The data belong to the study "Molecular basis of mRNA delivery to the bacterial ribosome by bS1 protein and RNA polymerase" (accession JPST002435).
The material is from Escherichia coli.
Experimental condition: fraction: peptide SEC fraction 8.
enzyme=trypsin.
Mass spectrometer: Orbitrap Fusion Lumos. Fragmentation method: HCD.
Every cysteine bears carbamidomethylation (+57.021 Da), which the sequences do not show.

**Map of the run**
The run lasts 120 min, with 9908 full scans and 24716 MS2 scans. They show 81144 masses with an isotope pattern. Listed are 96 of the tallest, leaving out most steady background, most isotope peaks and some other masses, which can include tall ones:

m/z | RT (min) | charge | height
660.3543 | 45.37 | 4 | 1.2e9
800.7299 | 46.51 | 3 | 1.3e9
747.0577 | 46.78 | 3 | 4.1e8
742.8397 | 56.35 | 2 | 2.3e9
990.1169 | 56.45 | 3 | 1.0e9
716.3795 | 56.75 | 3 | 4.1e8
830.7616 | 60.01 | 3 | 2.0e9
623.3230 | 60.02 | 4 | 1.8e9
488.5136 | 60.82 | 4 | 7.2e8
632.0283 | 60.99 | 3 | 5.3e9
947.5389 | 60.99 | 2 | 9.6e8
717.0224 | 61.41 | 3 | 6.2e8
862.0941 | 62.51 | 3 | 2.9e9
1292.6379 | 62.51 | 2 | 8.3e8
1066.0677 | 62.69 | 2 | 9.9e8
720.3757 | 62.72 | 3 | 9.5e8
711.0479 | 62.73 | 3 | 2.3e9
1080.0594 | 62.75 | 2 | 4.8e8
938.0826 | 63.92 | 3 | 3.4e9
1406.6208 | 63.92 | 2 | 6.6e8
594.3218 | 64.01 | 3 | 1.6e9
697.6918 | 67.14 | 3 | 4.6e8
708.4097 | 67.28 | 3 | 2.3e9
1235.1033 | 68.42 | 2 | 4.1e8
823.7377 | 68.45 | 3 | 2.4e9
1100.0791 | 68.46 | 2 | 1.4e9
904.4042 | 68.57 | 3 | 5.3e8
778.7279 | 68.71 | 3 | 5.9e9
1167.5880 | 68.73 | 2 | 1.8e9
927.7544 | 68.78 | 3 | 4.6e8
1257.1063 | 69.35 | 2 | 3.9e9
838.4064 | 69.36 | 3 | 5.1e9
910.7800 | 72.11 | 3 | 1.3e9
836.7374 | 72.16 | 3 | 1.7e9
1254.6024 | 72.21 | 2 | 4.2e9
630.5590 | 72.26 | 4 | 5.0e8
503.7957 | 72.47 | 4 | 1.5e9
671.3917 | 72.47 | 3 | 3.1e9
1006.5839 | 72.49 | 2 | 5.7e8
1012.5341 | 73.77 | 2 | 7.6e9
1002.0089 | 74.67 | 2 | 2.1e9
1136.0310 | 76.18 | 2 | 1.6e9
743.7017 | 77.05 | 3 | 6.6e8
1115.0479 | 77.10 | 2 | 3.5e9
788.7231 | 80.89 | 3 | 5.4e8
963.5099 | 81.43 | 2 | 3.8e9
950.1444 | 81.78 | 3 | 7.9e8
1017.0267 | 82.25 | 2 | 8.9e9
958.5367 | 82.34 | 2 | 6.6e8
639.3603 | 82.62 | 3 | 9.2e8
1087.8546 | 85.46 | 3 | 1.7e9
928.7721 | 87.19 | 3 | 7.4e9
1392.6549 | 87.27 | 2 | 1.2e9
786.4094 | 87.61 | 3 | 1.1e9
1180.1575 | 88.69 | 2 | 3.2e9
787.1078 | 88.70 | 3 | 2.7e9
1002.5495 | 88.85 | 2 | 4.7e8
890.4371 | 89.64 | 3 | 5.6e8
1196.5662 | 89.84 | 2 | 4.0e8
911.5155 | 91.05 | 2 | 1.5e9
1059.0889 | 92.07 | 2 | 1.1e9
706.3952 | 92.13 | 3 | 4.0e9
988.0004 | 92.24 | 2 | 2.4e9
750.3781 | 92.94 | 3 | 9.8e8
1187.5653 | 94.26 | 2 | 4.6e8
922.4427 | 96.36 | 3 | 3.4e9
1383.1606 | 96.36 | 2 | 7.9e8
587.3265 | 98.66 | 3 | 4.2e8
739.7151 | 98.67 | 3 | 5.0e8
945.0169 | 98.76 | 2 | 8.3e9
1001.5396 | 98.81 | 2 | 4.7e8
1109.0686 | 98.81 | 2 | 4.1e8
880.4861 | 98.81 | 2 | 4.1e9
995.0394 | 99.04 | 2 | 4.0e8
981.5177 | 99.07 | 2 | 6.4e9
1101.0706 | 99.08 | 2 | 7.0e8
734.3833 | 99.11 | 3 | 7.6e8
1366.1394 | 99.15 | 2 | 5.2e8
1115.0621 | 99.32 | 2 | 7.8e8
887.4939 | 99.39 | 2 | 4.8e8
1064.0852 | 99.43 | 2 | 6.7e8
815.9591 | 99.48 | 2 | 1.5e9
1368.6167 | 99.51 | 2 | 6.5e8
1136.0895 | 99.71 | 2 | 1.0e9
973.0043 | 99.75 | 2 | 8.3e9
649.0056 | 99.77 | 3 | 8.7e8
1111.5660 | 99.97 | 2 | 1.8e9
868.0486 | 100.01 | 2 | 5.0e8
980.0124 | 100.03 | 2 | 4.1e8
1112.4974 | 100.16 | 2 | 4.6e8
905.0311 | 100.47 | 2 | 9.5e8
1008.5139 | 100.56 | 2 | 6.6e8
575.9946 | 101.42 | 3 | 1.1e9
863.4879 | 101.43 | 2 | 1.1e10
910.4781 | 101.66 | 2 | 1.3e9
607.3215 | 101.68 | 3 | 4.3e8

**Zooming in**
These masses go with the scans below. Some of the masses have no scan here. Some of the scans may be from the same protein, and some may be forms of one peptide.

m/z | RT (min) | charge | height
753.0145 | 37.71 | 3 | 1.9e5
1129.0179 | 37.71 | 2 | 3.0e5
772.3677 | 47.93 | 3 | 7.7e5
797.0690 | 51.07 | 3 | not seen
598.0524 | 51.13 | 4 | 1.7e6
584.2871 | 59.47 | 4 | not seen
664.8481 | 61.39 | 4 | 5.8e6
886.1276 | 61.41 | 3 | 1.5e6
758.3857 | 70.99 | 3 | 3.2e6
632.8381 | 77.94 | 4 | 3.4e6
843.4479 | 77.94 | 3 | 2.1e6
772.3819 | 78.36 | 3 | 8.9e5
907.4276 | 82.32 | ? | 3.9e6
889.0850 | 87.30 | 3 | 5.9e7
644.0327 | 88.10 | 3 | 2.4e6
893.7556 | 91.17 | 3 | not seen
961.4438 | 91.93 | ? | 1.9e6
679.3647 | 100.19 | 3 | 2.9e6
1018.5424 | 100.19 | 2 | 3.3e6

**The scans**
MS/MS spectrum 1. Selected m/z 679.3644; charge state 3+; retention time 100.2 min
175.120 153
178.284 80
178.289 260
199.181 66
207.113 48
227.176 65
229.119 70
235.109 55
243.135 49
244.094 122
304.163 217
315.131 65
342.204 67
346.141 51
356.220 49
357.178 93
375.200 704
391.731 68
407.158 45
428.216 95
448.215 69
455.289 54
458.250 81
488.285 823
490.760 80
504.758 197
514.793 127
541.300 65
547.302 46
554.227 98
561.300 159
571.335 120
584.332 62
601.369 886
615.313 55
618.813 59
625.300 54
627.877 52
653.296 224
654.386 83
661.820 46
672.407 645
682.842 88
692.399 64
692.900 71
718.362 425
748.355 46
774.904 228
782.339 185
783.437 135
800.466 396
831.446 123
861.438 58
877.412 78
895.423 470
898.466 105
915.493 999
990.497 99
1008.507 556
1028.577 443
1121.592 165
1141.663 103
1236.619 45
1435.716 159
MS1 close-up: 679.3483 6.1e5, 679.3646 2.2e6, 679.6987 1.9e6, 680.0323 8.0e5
What it could be:
- FSEW[Trp->Kynurenin]VELLLDQALLAER	90%
Peaks accounted for:
mz,ion
915.493,y8
601.369,y5
488.285,y4
375.200,y3
672.407,y6
1008.507,b8
895.423,b7
1028.577,y9
800.466,y7
653.296,b5
304.163,y2
782.339,b6
1121.592,b9
1435.716,b12
175.120,y1
783.437,y7-NH3
514.793,y9 2+
244.094,int(DQ)
571.335,y10 2+
898.466,y8-NH3
1141.663,y10
990.497,b8-H2O
554.227,b4
428.216,int(LDQA)
357.178,int(LDQ)
458.250,y8 2+
877.412,b7-H2O
692.900,y12 2+ M+1
229.119,int(VE)
391.731,y7-H2O 2+
342.204,int(VEL)
199.181,int(LL-CO)
315.131,int(DQA)
227.176,int(LL)
692.399,y12 2+
235.109,b2
455.289,int(VELL)
625.300,a5
627.877,y11 2+
346.141,b3-H2O
356.220,int(ELL)
243.135,int(EL)
207.113,a2
407.158,int(SEW[Trp->Kynurenin])
1236.619,b10

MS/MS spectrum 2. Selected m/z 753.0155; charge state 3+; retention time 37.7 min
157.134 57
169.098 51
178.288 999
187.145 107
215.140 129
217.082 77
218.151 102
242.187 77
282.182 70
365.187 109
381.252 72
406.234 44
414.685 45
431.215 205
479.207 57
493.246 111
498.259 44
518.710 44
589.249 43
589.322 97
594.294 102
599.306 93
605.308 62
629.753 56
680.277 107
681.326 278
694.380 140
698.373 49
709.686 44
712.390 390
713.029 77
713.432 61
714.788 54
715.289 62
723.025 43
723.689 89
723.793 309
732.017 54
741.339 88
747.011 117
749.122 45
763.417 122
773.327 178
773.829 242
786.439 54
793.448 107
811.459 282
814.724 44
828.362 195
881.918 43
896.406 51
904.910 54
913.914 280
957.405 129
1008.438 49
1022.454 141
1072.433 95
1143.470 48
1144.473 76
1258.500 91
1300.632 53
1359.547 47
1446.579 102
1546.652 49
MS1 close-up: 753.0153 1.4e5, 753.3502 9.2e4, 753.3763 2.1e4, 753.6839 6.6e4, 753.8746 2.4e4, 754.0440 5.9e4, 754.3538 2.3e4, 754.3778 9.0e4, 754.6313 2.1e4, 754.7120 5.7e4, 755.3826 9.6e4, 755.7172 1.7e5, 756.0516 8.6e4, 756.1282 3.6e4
What it could be:
- LTDTPAIVSTDADEM[Oxidation]STQM[Oxidation]AK	99%
Peaks accounted for:
mz,ion
712.390,b7
723.793,y13 2+
811.459,b8
913.914,y17 2+
681.326,y6
773.829,y14 2+ M+1
431.215,b4
828.362,y7
773.327,y14 2+
694.380,b7-H2O
957.405,y8
215.140,b2
747.011,precursor-H2O 3+
493.246,y4
365.187,y3
680.277,y12 2+
793.448,b8-H2O
187.145,a2
594.294,y5
1446.579,y13
218.151,y2
1072.433,y9
599.306,b6
1258.500,y11
217.082,int(TD)
381.252,int(PAIV)
282.182,int(PAI)
715.289,y13-H2O 2+ M+1
479.207,y8 2+
629.753,y11 2+
904.910,y17-H2O 2+
714.788,y13-H2O 2+
1300.632,b13
169.098,int(PA)
1008.438,y9-CH4SO
1143.470,y10
1359.547,y12
414.685,y7 2+
881.918,y17-CH4SO 2+

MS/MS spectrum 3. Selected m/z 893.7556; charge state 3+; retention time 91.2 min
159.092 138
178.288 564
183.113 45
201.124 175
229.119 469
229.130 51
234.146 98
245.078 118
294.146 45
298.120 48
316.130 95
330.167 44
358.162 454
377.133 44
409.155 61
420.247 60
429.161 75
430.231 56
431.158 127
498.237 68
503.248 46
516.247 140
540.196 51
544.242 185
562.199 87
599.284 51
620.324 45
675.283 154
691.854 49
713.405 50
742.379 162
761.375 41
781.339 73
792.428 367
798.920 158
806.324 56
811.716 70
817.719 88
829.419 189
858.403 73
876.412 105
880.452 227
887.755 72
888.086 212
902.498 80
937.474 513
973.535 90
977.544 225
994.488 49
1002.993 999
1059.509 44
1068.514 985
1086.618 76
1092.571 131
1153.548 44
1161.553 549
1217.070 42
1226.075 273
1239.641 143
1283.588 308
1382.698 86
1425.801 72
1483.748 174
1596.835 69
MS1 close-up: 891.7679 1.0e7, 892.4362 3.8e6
What it could be:
- IDEWMMNYLTE[Methyl]FDGKPFQSVSK	90%
Peaks accounted for:
mz,ion
1002.993,y17 2+
1068.514,y18 2+
1161.553,y19 2+
937.474,y16 2+
229.119,b2
358.162,b3
792.428,y7
1283.588,y21 2+
1226.075,y20 2+
880.452,y15 2+
977.544,y9
888.086,precursor-NH3 3+
544.242,b4
201.124,a2
1483.748,y13
742.379,y13 2+
798.920,y14 2+
675.283,b5
1239.641,y11
516.247,a4
159.092,imm. W
1092.571,y10
431.158,int(DEW)
245.078,int(DE)
234.146,y2
316.130,int(EW)
817.719,y20 3+
562.199,int(DEWM)
1382.698,y12
887.755,precursor-H2O 3+
1596.835,y14
409.155,int(MNY)
420.247,y4
806.324,b6
540.196,int(MMNY)
994.488,y17-NH3 2+
691.854,y12 2+
298.120,int(EW-H2O)
620.324,y11 2+
1059.509,y18-H2O 2+
330.167,a3
377.133,int(MMN)
1217.070,y20-H2O 2+

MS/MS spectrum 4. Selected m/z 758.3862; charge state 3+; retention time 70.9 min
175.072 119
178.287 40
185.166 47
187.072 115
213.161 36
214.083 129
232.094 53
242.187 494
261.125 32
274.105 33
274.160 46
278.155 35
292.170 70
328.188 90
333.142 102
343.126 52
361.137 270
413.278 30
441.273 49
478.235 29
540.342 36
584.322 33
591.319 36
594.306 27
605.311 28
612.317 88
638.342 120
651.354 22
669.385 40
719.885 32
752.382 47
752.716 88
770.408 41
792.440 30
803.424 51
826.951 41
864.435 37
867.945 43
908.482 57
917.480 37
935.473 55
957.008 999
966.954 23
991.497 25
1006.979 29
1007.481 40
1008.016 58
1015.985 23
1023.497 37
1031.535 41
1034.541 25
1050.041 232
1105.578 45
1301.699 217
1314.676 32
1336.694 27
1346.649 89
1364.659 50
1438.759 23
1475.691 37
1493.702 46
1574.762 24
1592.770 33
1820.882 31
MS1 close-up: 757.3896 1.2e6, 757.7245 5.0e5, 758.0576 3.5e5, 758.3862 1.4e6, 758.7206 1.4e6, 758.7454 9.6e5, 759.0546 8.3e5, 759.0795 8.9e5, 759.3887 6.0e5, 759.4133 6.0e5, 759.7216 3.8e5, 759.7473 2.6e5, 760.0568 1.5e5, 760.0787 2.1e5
What it could be:
- SSGEPYITHPVAVACILAEMK	99%
Peaks accounted for:
mz,ion
957.008,y17 2+
361.137,b4
1050.041,y19 2+
1301.699,y12
214.083,b3-H2O
175.072,b2
187.072,int(GE)
333.142,a4
612.317,int(PYITH)
752.716,precursor-NH3 3+
908.482,y16 2+
935.473,y8
232.094,b3
343.126,b4-H2O
752.382,precursor-H2O 3+
1105.578,y10
826.951,y15 2+
770.408,y14 2+
864.435,y7
591.319,y5
278.155,y2
274.105,int(SGE)
719.885,y13 2+
261.125,y2-NH3
478.235,y4
1034.541,y9
1438.759,y13
651.354,y12 2+

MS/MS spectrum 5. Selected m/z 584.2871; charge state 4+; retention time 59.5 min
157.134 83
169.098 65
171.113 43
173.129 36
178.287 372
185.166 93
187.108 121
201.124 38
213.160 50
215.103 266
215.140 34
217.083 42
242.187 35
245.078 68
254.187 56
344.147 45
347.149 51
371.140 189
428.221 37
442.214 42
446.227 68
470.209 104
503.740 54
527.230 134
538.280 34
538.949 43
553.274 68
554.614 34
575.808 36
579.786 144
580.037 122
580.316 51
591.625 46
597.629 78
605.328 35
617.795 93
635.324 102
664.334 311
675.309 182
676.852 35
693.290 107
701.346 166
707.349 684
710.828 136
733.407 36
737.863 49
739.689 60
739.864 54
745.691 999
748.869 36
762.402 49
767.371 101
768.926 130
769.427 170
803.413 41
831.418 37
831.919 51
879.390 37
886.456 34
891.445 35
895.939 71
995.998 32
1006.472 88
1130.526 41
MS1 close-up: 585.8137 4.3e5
What it could be:
- VDESLEKLADEVDESAKEAEK	99%
Peaks accounted for:
mz,ion
745.691,y20 3+
707.349,y19 3+
664.334,y18 3+
215.103,b2
675.309,y12 2+
579.786,precursor-H2O 4+
710.828,y13 2+
580.037,precursor-NH3 4+
187.108,a2
635.324,y17 3+
767.371,y14 2+
617.795,y11 2+
1006.472,y9
597.629,y16 3+
895.939,y16 2+
446.227,y8 2+
553.274,y10 2+
245.078,int(DE)
503.740,y9 2+
831.919,y15 2+ M+1
762.402,y7
344.147,b3
217.083,int(ES)
201.124,int(SL)
831.418,y15 2+
173.129,int(SL-CO)
242.187,int(KL)
891.445,y8
554.614,y15 3+
995.998,y18 2+

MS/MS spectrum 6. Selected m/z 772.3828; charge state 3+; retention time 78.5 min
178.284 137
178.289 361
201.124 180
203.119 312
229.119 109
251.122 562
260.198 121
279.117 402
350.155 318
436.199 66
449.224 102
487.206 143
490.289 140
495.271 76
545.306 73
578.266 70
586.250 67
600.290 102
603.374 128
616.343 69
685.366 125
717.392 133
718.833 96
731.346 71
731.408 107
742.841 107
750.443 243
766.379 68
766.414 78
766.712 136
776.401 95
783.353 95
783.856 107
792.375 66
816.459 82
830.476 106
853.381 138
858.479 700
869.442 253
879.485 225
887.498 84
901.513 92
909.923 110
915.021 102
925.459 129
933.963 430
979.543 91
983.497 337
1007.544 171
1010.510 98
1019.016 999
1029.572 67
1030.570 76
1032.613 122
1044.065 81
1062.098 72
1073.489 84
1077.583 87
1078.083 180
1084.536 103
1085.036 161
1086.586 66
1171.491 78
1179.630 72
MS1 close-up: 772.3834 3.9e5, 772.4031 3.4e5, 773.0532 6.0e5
What it could be:
- FMAVEWDKETAQEFITEIK	99%
Peaks accounted for:
mz,ion
1019.016,y17 2+
251.122,a2
933.963,y15 2+
279.117,b2
983.497,y16 2+
350.155,b3
869.442,y14 2+
750.443,y6
879.485,y7
201.124,int(VE-CO)
1007.544,y8
1085.036,y18 2+ M+1
490.289,y4
766.712,precursor-NH3 3+
603.374,y5
260.198,y2
229.119,int(VE)
783.856,b13 2+ M+1
1084.536,y18 2+
449.224,b4
1010.510,y17-NH3 2+
718.833,b12 2+
776.401,y13 2+
783.353,b13 2+
495.271,y8-H2O 2+
1179.630,y10
578.266,b5
766.379,precursor-H2O 3+

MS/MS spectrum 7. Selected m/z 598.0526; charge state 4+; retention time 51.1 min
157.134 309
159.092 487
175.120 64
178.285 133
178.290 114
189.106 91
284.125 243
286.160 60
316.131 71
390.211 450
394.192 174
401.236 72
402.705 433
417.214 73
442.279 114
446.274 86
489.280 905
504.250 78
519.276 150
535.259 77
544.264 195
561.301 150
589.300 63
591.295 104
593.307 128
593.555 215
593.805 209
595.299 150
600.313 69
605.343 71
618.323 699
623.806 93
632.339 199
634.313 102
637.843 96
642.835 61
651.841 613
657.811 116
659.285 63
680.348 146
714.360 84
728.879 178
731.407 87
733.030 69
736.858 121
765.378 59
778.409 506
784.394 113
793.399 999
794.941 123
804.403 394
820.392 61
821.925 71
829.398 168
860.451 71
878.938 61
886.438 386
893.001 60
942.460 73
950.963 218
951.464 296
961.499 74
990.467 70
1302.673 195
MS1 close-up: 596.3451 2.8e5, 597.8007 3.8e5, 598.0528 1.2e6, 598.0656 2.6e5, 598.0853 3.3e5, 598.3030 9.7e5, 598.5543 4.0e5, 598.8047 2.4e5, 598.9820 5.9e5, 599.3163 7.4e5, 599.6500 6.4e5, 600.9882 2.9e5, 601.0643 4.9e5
What it could be:
- ASPHDDDKPILLPGEWEVNTR	90%
Peaks accounted for:
mz,ion
793.399,b15 2+
489.280,y4
618.323,y5
651.841,b12 2+
159.092,imm. W
390.211,y3
402.705,y6 2+
804.403,y6
886.438,b16 2+
951.464,b17 2+ M+1
284.125,int(PGE)
950.963,b17 2+
593.555,precursor-H2O 4+
593.805,precursor-H2O 4+ M+1
544.264,y9 2+
1302.673,b12
728.879,b14 2+
394.192,y6-NH3 2+
595.299,b11 2+
784.394,b15-H2O 2+
591.295,b16 3+
634.313,b17 3+
535.259,y9-H2O 2+
316.131,int(EW)
990.467,y8
600.313,y5-H2O
175.120,y1
642.835,b12-H2O 2+

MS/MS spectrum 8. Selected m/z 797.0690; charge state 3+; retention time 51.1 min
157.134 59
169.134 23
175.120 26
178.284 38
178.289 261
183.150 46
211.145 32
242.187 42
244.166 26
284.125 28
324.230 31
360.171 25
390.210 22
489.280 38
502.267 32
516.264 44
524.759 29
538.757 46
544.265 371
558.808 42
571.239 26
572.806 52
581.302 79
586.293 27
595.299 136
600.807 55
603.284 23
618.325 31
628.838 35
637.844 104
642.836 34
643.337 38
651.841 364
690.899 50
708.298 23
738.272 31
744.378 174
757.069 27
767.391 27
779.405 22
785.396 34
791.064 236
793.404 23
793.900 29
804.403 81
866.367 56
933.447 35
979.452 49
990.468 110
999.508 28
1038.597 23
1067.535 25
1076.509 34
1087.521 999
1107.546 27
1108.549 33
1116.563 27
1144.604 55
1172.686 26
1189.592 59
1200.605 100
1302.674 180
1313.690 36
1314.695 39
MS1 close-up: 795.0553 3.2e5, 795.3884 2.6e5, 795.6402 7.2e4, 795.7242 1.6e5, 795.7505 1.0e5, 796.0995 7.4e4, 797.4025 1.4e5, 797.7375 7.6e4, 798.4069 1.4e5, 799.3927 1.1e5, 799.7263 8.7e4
The same neutral mass as scan 7, at another charge and at about the same time. Shared peaks include that scan's b15 2+, y1, y3, y4, y5, y6, y8 and y9 2+.
What it could be:
- ASPHDDDKPILLPGEWEVNTR	99%
Peaks accounted for:
mz,ion
1087.521,y9
544.265,y9 2+
651.841,b12 2+
791.064,precursor-H2O 3+
1302.674,b12
744.378,y19 3+
595.299,b11 2+
990.468,y8
1200.605,y10
804.403,y6
1189.592,b11
866.367,b8
600.807,y10 2+
183.150,int(PI-CO)
538.757,b10 2+
1314.695,y11 M+1
643.337,b12-H2O 2+ M+1
489.280,y4
1313.690,y11
933.447,y7
642.836,b12-H2O 2+
1076.509,b10
211.145,int(PI)
324.230,int(PIL)
618.325,y5
738.272,b7
793.900,b15 2+ M+1
284.125,int(PGE)
586.293,b11-H2O 2+
1107.546,y19-NH3 2+
175.120,y1
1067.535,y18 2+
793.404,b15 2+
708.298,int(PHDDDK)
390.210,y3

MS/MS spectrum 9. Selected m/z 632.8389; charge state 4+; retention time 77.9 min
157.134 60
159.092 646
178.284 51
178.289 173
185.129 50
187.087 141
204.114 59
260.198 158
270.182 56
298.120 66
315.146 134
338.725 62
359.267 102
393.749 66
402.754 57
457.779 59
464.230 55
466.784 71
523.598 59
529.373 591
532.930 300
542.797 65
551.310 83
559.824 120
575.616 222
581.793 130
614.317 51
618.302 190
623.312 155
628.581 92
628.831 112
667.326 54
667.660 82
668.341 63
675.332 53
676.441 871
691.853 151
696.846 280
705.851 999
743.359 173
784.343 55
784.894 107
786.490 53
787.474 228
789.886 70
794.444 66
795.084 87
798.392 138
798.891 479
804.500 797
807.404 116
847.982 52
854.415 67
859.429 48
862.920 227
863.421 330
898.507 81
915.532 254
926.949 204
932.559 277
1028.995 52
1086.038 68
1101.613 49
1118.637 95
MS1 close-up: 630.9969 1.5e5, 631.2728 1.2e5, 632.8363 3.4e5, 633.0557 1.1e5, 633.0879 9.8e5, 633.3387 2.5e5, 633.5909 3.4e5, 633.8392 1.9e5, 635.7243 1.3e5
What it could be:
- LAKDDAEKYQTFWQQFGLVLK	99%
Peaks accounted for:
mz,ion
705.851,b12 2+
676.441,y6
804.500,y7
159.092,imm. W
529.373,y5
798.891,b13 2+
863.421,b14 2+ M+1
532.930,b13 3+
696.846,b12-H2O 2+
932.559,y8
915.532,y8-NH3
787.474,y7-NH3
862.920,b14 2+
575.616,b14 3+
926.949,b15 2+
618.302,b15 3+
743.359,b7
260.198,y2
623.312,b11-H2O 2+
315.146,int(WQ)
581.793,b10 2+
559.824,y9 2+
628.831,precursor-NH3 4+ M+1
359.267,y3
1118.637,y9
628.581,precursor-NH3 4+
551.310,y9-NH3 2+
667.660,b16 3+ M+1
466.784,y8 2+
789.886,b13-H2O 2+
338.725,y6 2+
157.134,a2
402.754,y7 2+
270.182,int(GLV)
667.326,b16 3+
1028.995,b17 2+
614.317,b6
185.129,b2
1101.613,y9-NH3

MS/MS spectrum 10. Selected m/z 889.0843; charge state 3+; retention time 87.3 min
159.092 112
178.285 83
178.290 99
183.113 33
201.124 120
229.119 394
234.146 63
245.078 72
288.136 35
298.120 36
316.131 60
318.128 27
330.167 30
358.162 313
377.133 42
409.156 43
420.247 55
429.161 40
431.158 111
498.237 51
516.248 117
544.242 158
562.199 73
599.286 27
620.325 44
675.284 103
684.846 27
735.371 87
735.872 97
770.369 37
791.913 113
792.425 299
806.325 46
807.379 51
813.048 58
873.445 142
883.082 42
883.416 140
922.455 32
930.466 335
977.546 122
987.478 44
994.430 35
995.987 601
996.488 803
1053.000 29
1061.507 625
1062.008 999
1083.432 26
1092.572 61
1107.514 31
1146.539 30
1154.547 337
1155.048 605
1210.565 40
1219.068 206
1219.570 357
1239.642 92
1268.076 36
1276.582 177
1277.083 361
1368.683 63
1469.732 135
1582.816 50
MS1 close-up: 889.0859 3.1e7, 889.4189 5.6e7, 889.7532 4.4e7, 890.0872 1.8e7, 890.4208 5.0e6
Against scan 3, this peptide measures about 14.01 Da lighter. The peaks in common include scan 3's b6, y2, y4, y7, y9, y10, y11 and y11 2+. Moved by the same mass, divided by the ion's charge: that scan's y12 to 1368.683, y12 2+ to 684.846, y13 to 1469.732, y13 2+ to 735.371, y14 to 1582.816.
What it could be:
- IDEWMMNYLTEFDGKPFQSVSK	99%
Peaks accounted for:
mz,ion
1062.008,y18 2+ M+1
996.488,y17 2+ M+1
1061.507,y18 2+
1155.048,y19 2+ M+1
995.987,y17 2+
229.119,b2
1277.083,y21 2+ M+1
1219.570,y20 2+ M+1
1154.547,y19 2+
930.466,y16 2+
358.162,b3
792.425,y7
1219.068,y20 2+
1276.582,y21 2+
544.242,b4
873.445,y15 2+
883.416,precursor-NH3 3+
1469.732,y13
977.546,y9
201.124,a2
516.248,a4
791.913,y14 2+
159.092,imm. W
431.158,int(DEW)
675.284,b5
735.872,y13 2+ M+1
1239.642,y11
735.371,y13 2+
562.199,int(DEWM)
245.078,int(DE)
234.146,y2
1368.683,y12
1092.572,y10
316.131,int(EW)
813.048,y20 3+
420.247,y4
1582.816,y14
806.325,b6
987.478,y17-NH3 2+
620.325,y11 2+
409.156,int(MNY)
377.133,int(MMN)
883.082,precursor-H2O 3+
1210.565,y20-NH3 2+
1268.076,y21-NH3 2+
298.120,int(EW-H2O)
288.136,int(EW-CO)
330.167,a3
1053.000,y18-NH3 2+
318.128,int(WM)
684.846,y12 2+
1083.432,b8

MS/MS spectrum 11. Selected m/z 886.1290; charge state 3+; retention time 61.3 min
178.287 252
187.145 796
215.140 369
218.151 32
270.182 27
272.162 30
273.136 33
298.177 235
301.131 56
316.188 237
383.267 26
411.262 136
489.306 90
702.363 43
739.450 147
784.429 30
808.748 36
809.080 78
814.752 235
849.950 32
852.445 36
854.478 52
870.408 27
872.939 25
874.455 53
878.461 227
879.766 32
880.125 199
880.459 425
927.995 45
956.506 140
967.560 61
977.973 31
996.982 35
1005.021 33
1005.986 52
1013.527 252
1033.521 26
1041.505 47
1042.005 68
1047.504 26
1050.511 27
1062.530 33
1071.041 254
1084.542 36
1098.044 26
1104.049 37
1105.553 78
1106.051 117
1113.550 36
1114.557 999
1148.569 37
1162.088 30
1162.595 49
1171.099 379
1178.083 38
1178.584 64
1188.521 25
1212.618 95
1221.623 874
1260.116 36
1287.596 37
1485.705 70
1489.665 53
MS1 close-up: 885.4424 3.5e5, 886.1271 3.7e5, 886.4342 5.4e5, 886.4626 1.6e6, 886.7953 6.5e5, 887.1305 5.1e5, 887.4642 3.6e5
What it could be:
- TLTISDNGVGMTRDEVIDHLGTIAK	99%
Peaks accounted for:
mz,ion
1114.557,y21 2+
1221.623,y23 2+
187.145,a2
880.459,precursor-NH3 3+
1171.099,y22 2+
215.140,b2
1071.041,y20 2+
1013.527,y19 2+
316.188,b3
814.752,y23 3+
298.177,b3-H2O
878.461,y16 2+
880.125,precursor-H2O 3+
739.450,y7
956.506,y18 2+
411.262,b4-H2O
1106.051,y21-NH3 2+
1212.618,y23-H2O 2+
489.306,y5
1105.553,y21-H2O 2+
967.560,y9
854.478,y8
1162.595,y22-NH3 2+
927.995,y17 2+
1104.049,b21-H2O 2+
1084.542,b20 2+
852.445,y24 3+
1062.530,y20-NH3 2+
1005.021,y19-NH3 2+
849.950,y15 2+
218.151,y2
784.429,y14 2+
272.162,int(LGT)
1162.088,y22-H2O 2+

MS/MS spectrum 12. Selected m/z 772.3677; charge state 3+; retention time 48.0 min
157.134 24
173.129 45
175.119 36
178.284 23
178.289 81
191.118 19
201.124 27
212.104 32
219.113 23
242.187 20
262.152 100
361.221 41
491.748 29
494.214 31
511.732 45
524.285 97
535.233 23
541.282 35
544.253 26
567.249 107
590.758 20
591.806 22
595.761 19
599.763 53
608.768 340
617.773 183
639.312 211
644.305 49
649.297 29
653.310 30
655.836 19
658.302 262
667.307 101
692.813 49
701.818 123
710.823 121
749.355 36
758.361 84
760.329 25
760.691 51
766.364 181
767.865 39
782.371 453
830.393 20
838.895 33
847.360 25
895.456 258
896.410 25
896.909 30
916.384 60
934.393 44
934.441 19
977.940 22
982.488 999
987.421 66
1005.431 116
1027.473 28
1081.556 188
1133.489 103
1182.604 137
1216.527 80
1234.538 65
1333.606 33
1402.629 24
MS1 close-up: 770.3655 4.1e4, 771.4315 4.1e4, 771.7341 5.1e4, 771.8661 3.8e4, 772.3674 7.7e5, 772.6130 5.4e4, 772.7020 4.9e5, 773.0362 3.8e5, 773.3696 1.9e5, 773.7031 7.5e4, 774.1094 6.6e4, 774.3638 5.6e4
What it could be:
- FASTHTDSSAQTVSLE[Methyl]DYVSR	90%
Peaks accounted for:
mz,ion
982.488,y8
782.371,y6
608.768,b12-H2O 2+
658.302,b13-H2O 2+
895.456,y7
639.312,y5
1081.556,y9
617.773,b12 2+
766.364,precursor-H2O 3+
1182.604,y10
701.818,b14-H2O 2+
710.823,b14 2+
1005.431,b10
567.249,b11 2+
1133.489,b11
667.307,b13 2+
262.152,y2
524.285,y4
758.361,b15-H2O 2+
1216.527,b12-H2O
987.421,b10-H2O
1234.538,b12
916.384,b9-H2O
173.129,int(TV-CO)
934.393,b9
361.221,y3
175.119,y1
541.282,y9 2+
838.895,b16 2+
1333.606,b13
494.214,b10-H2O 2+
896.909,b17 2+ M+1
491.748,y8 2+
1027.473,b19 2+
201.124,int(TV)
544.253,b5
760.329,b7
847.360,b8
896.410,b17 2+
1402.629,b14-H2O
219.113,b2
977.940,b18 2+
591.806,y10 2+
191.118,a2
655.836,y11 2+

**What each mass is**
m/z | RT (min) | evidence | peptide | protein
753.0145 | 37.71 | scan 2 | LTDTPAIVSTDADEM[Oxidation]STQM[Oxidation]AK | htpG
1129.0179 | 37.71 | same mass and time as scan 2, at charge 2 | LTDTPAIVSTDADEM[Oxidation]STQM[Oxidation]AK | htpG
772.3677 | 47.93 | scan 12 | FASTHTDSSAQTVSLE[Methyl]DYVSR | htpG
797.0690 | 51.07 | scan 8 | ASPHDDDKPILLPGEWEVNTR | hcxB
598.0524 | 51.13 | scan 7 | ASPHDDDKPILLPGEWEVNTR | hcxB
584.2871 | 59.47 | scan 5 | VDESLEKLADEVDESAKEAEK | htpG
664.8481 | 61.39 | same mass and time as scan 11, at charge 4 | TLTISDNGVGMTRDEVIDHLGTIAK | htpG
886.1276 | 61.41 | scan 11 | TLTISDNGVGMTRDEVIDHLGTIAK | htpG
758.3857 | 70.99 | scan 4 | SSGEPYITHPVAVACILAEMK | spoT
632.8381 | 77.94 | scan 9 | LAKDDAEKYQTFWQQFGLVLK | htpG
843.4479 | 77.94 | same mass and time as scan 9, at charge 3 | LAKDDAEKYQTFWQQFGLVLK | htpG
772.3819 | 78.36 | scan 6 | FMAVEWDKETAQEFITEIK | spoT
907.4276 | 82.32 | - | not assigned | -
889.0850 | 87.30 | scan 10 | IDEWMMNYLTEFDGKPFQSVSK | htpG
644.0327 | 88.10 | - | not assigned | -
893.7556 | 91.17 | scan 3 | IDEWMMNYLTE[Methyl]FDGKPFQSVSK | htpG
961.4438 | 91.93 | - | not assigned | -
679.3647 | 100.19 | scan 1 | FSEW[Trp->Kynurenin]VELLLDQALLAER | htpG
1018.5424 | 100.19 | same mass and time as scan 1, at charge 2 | FSEW[Trp->Kynurenin]VELLLDQALLAER | htpG

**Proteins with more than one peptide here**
- Scans 1, 2, 3, 5, 9, 10, 11 and 12: 7 peptides of Chaperone protein HtpG (htpG, P0A6Z5). These scans cover residues 75-99, 363-383, 402-422, 464-506, 532-552 and 589-605 of its 624 residues.
- Scans 4 and 6: 2 peptides of Guanosine-3',5'-bis(diphosphate) 3'-pyrophosphohydrolase (spoT, P0AG25). These scans cover residues 40-60 and 612-630 of its 702 residues.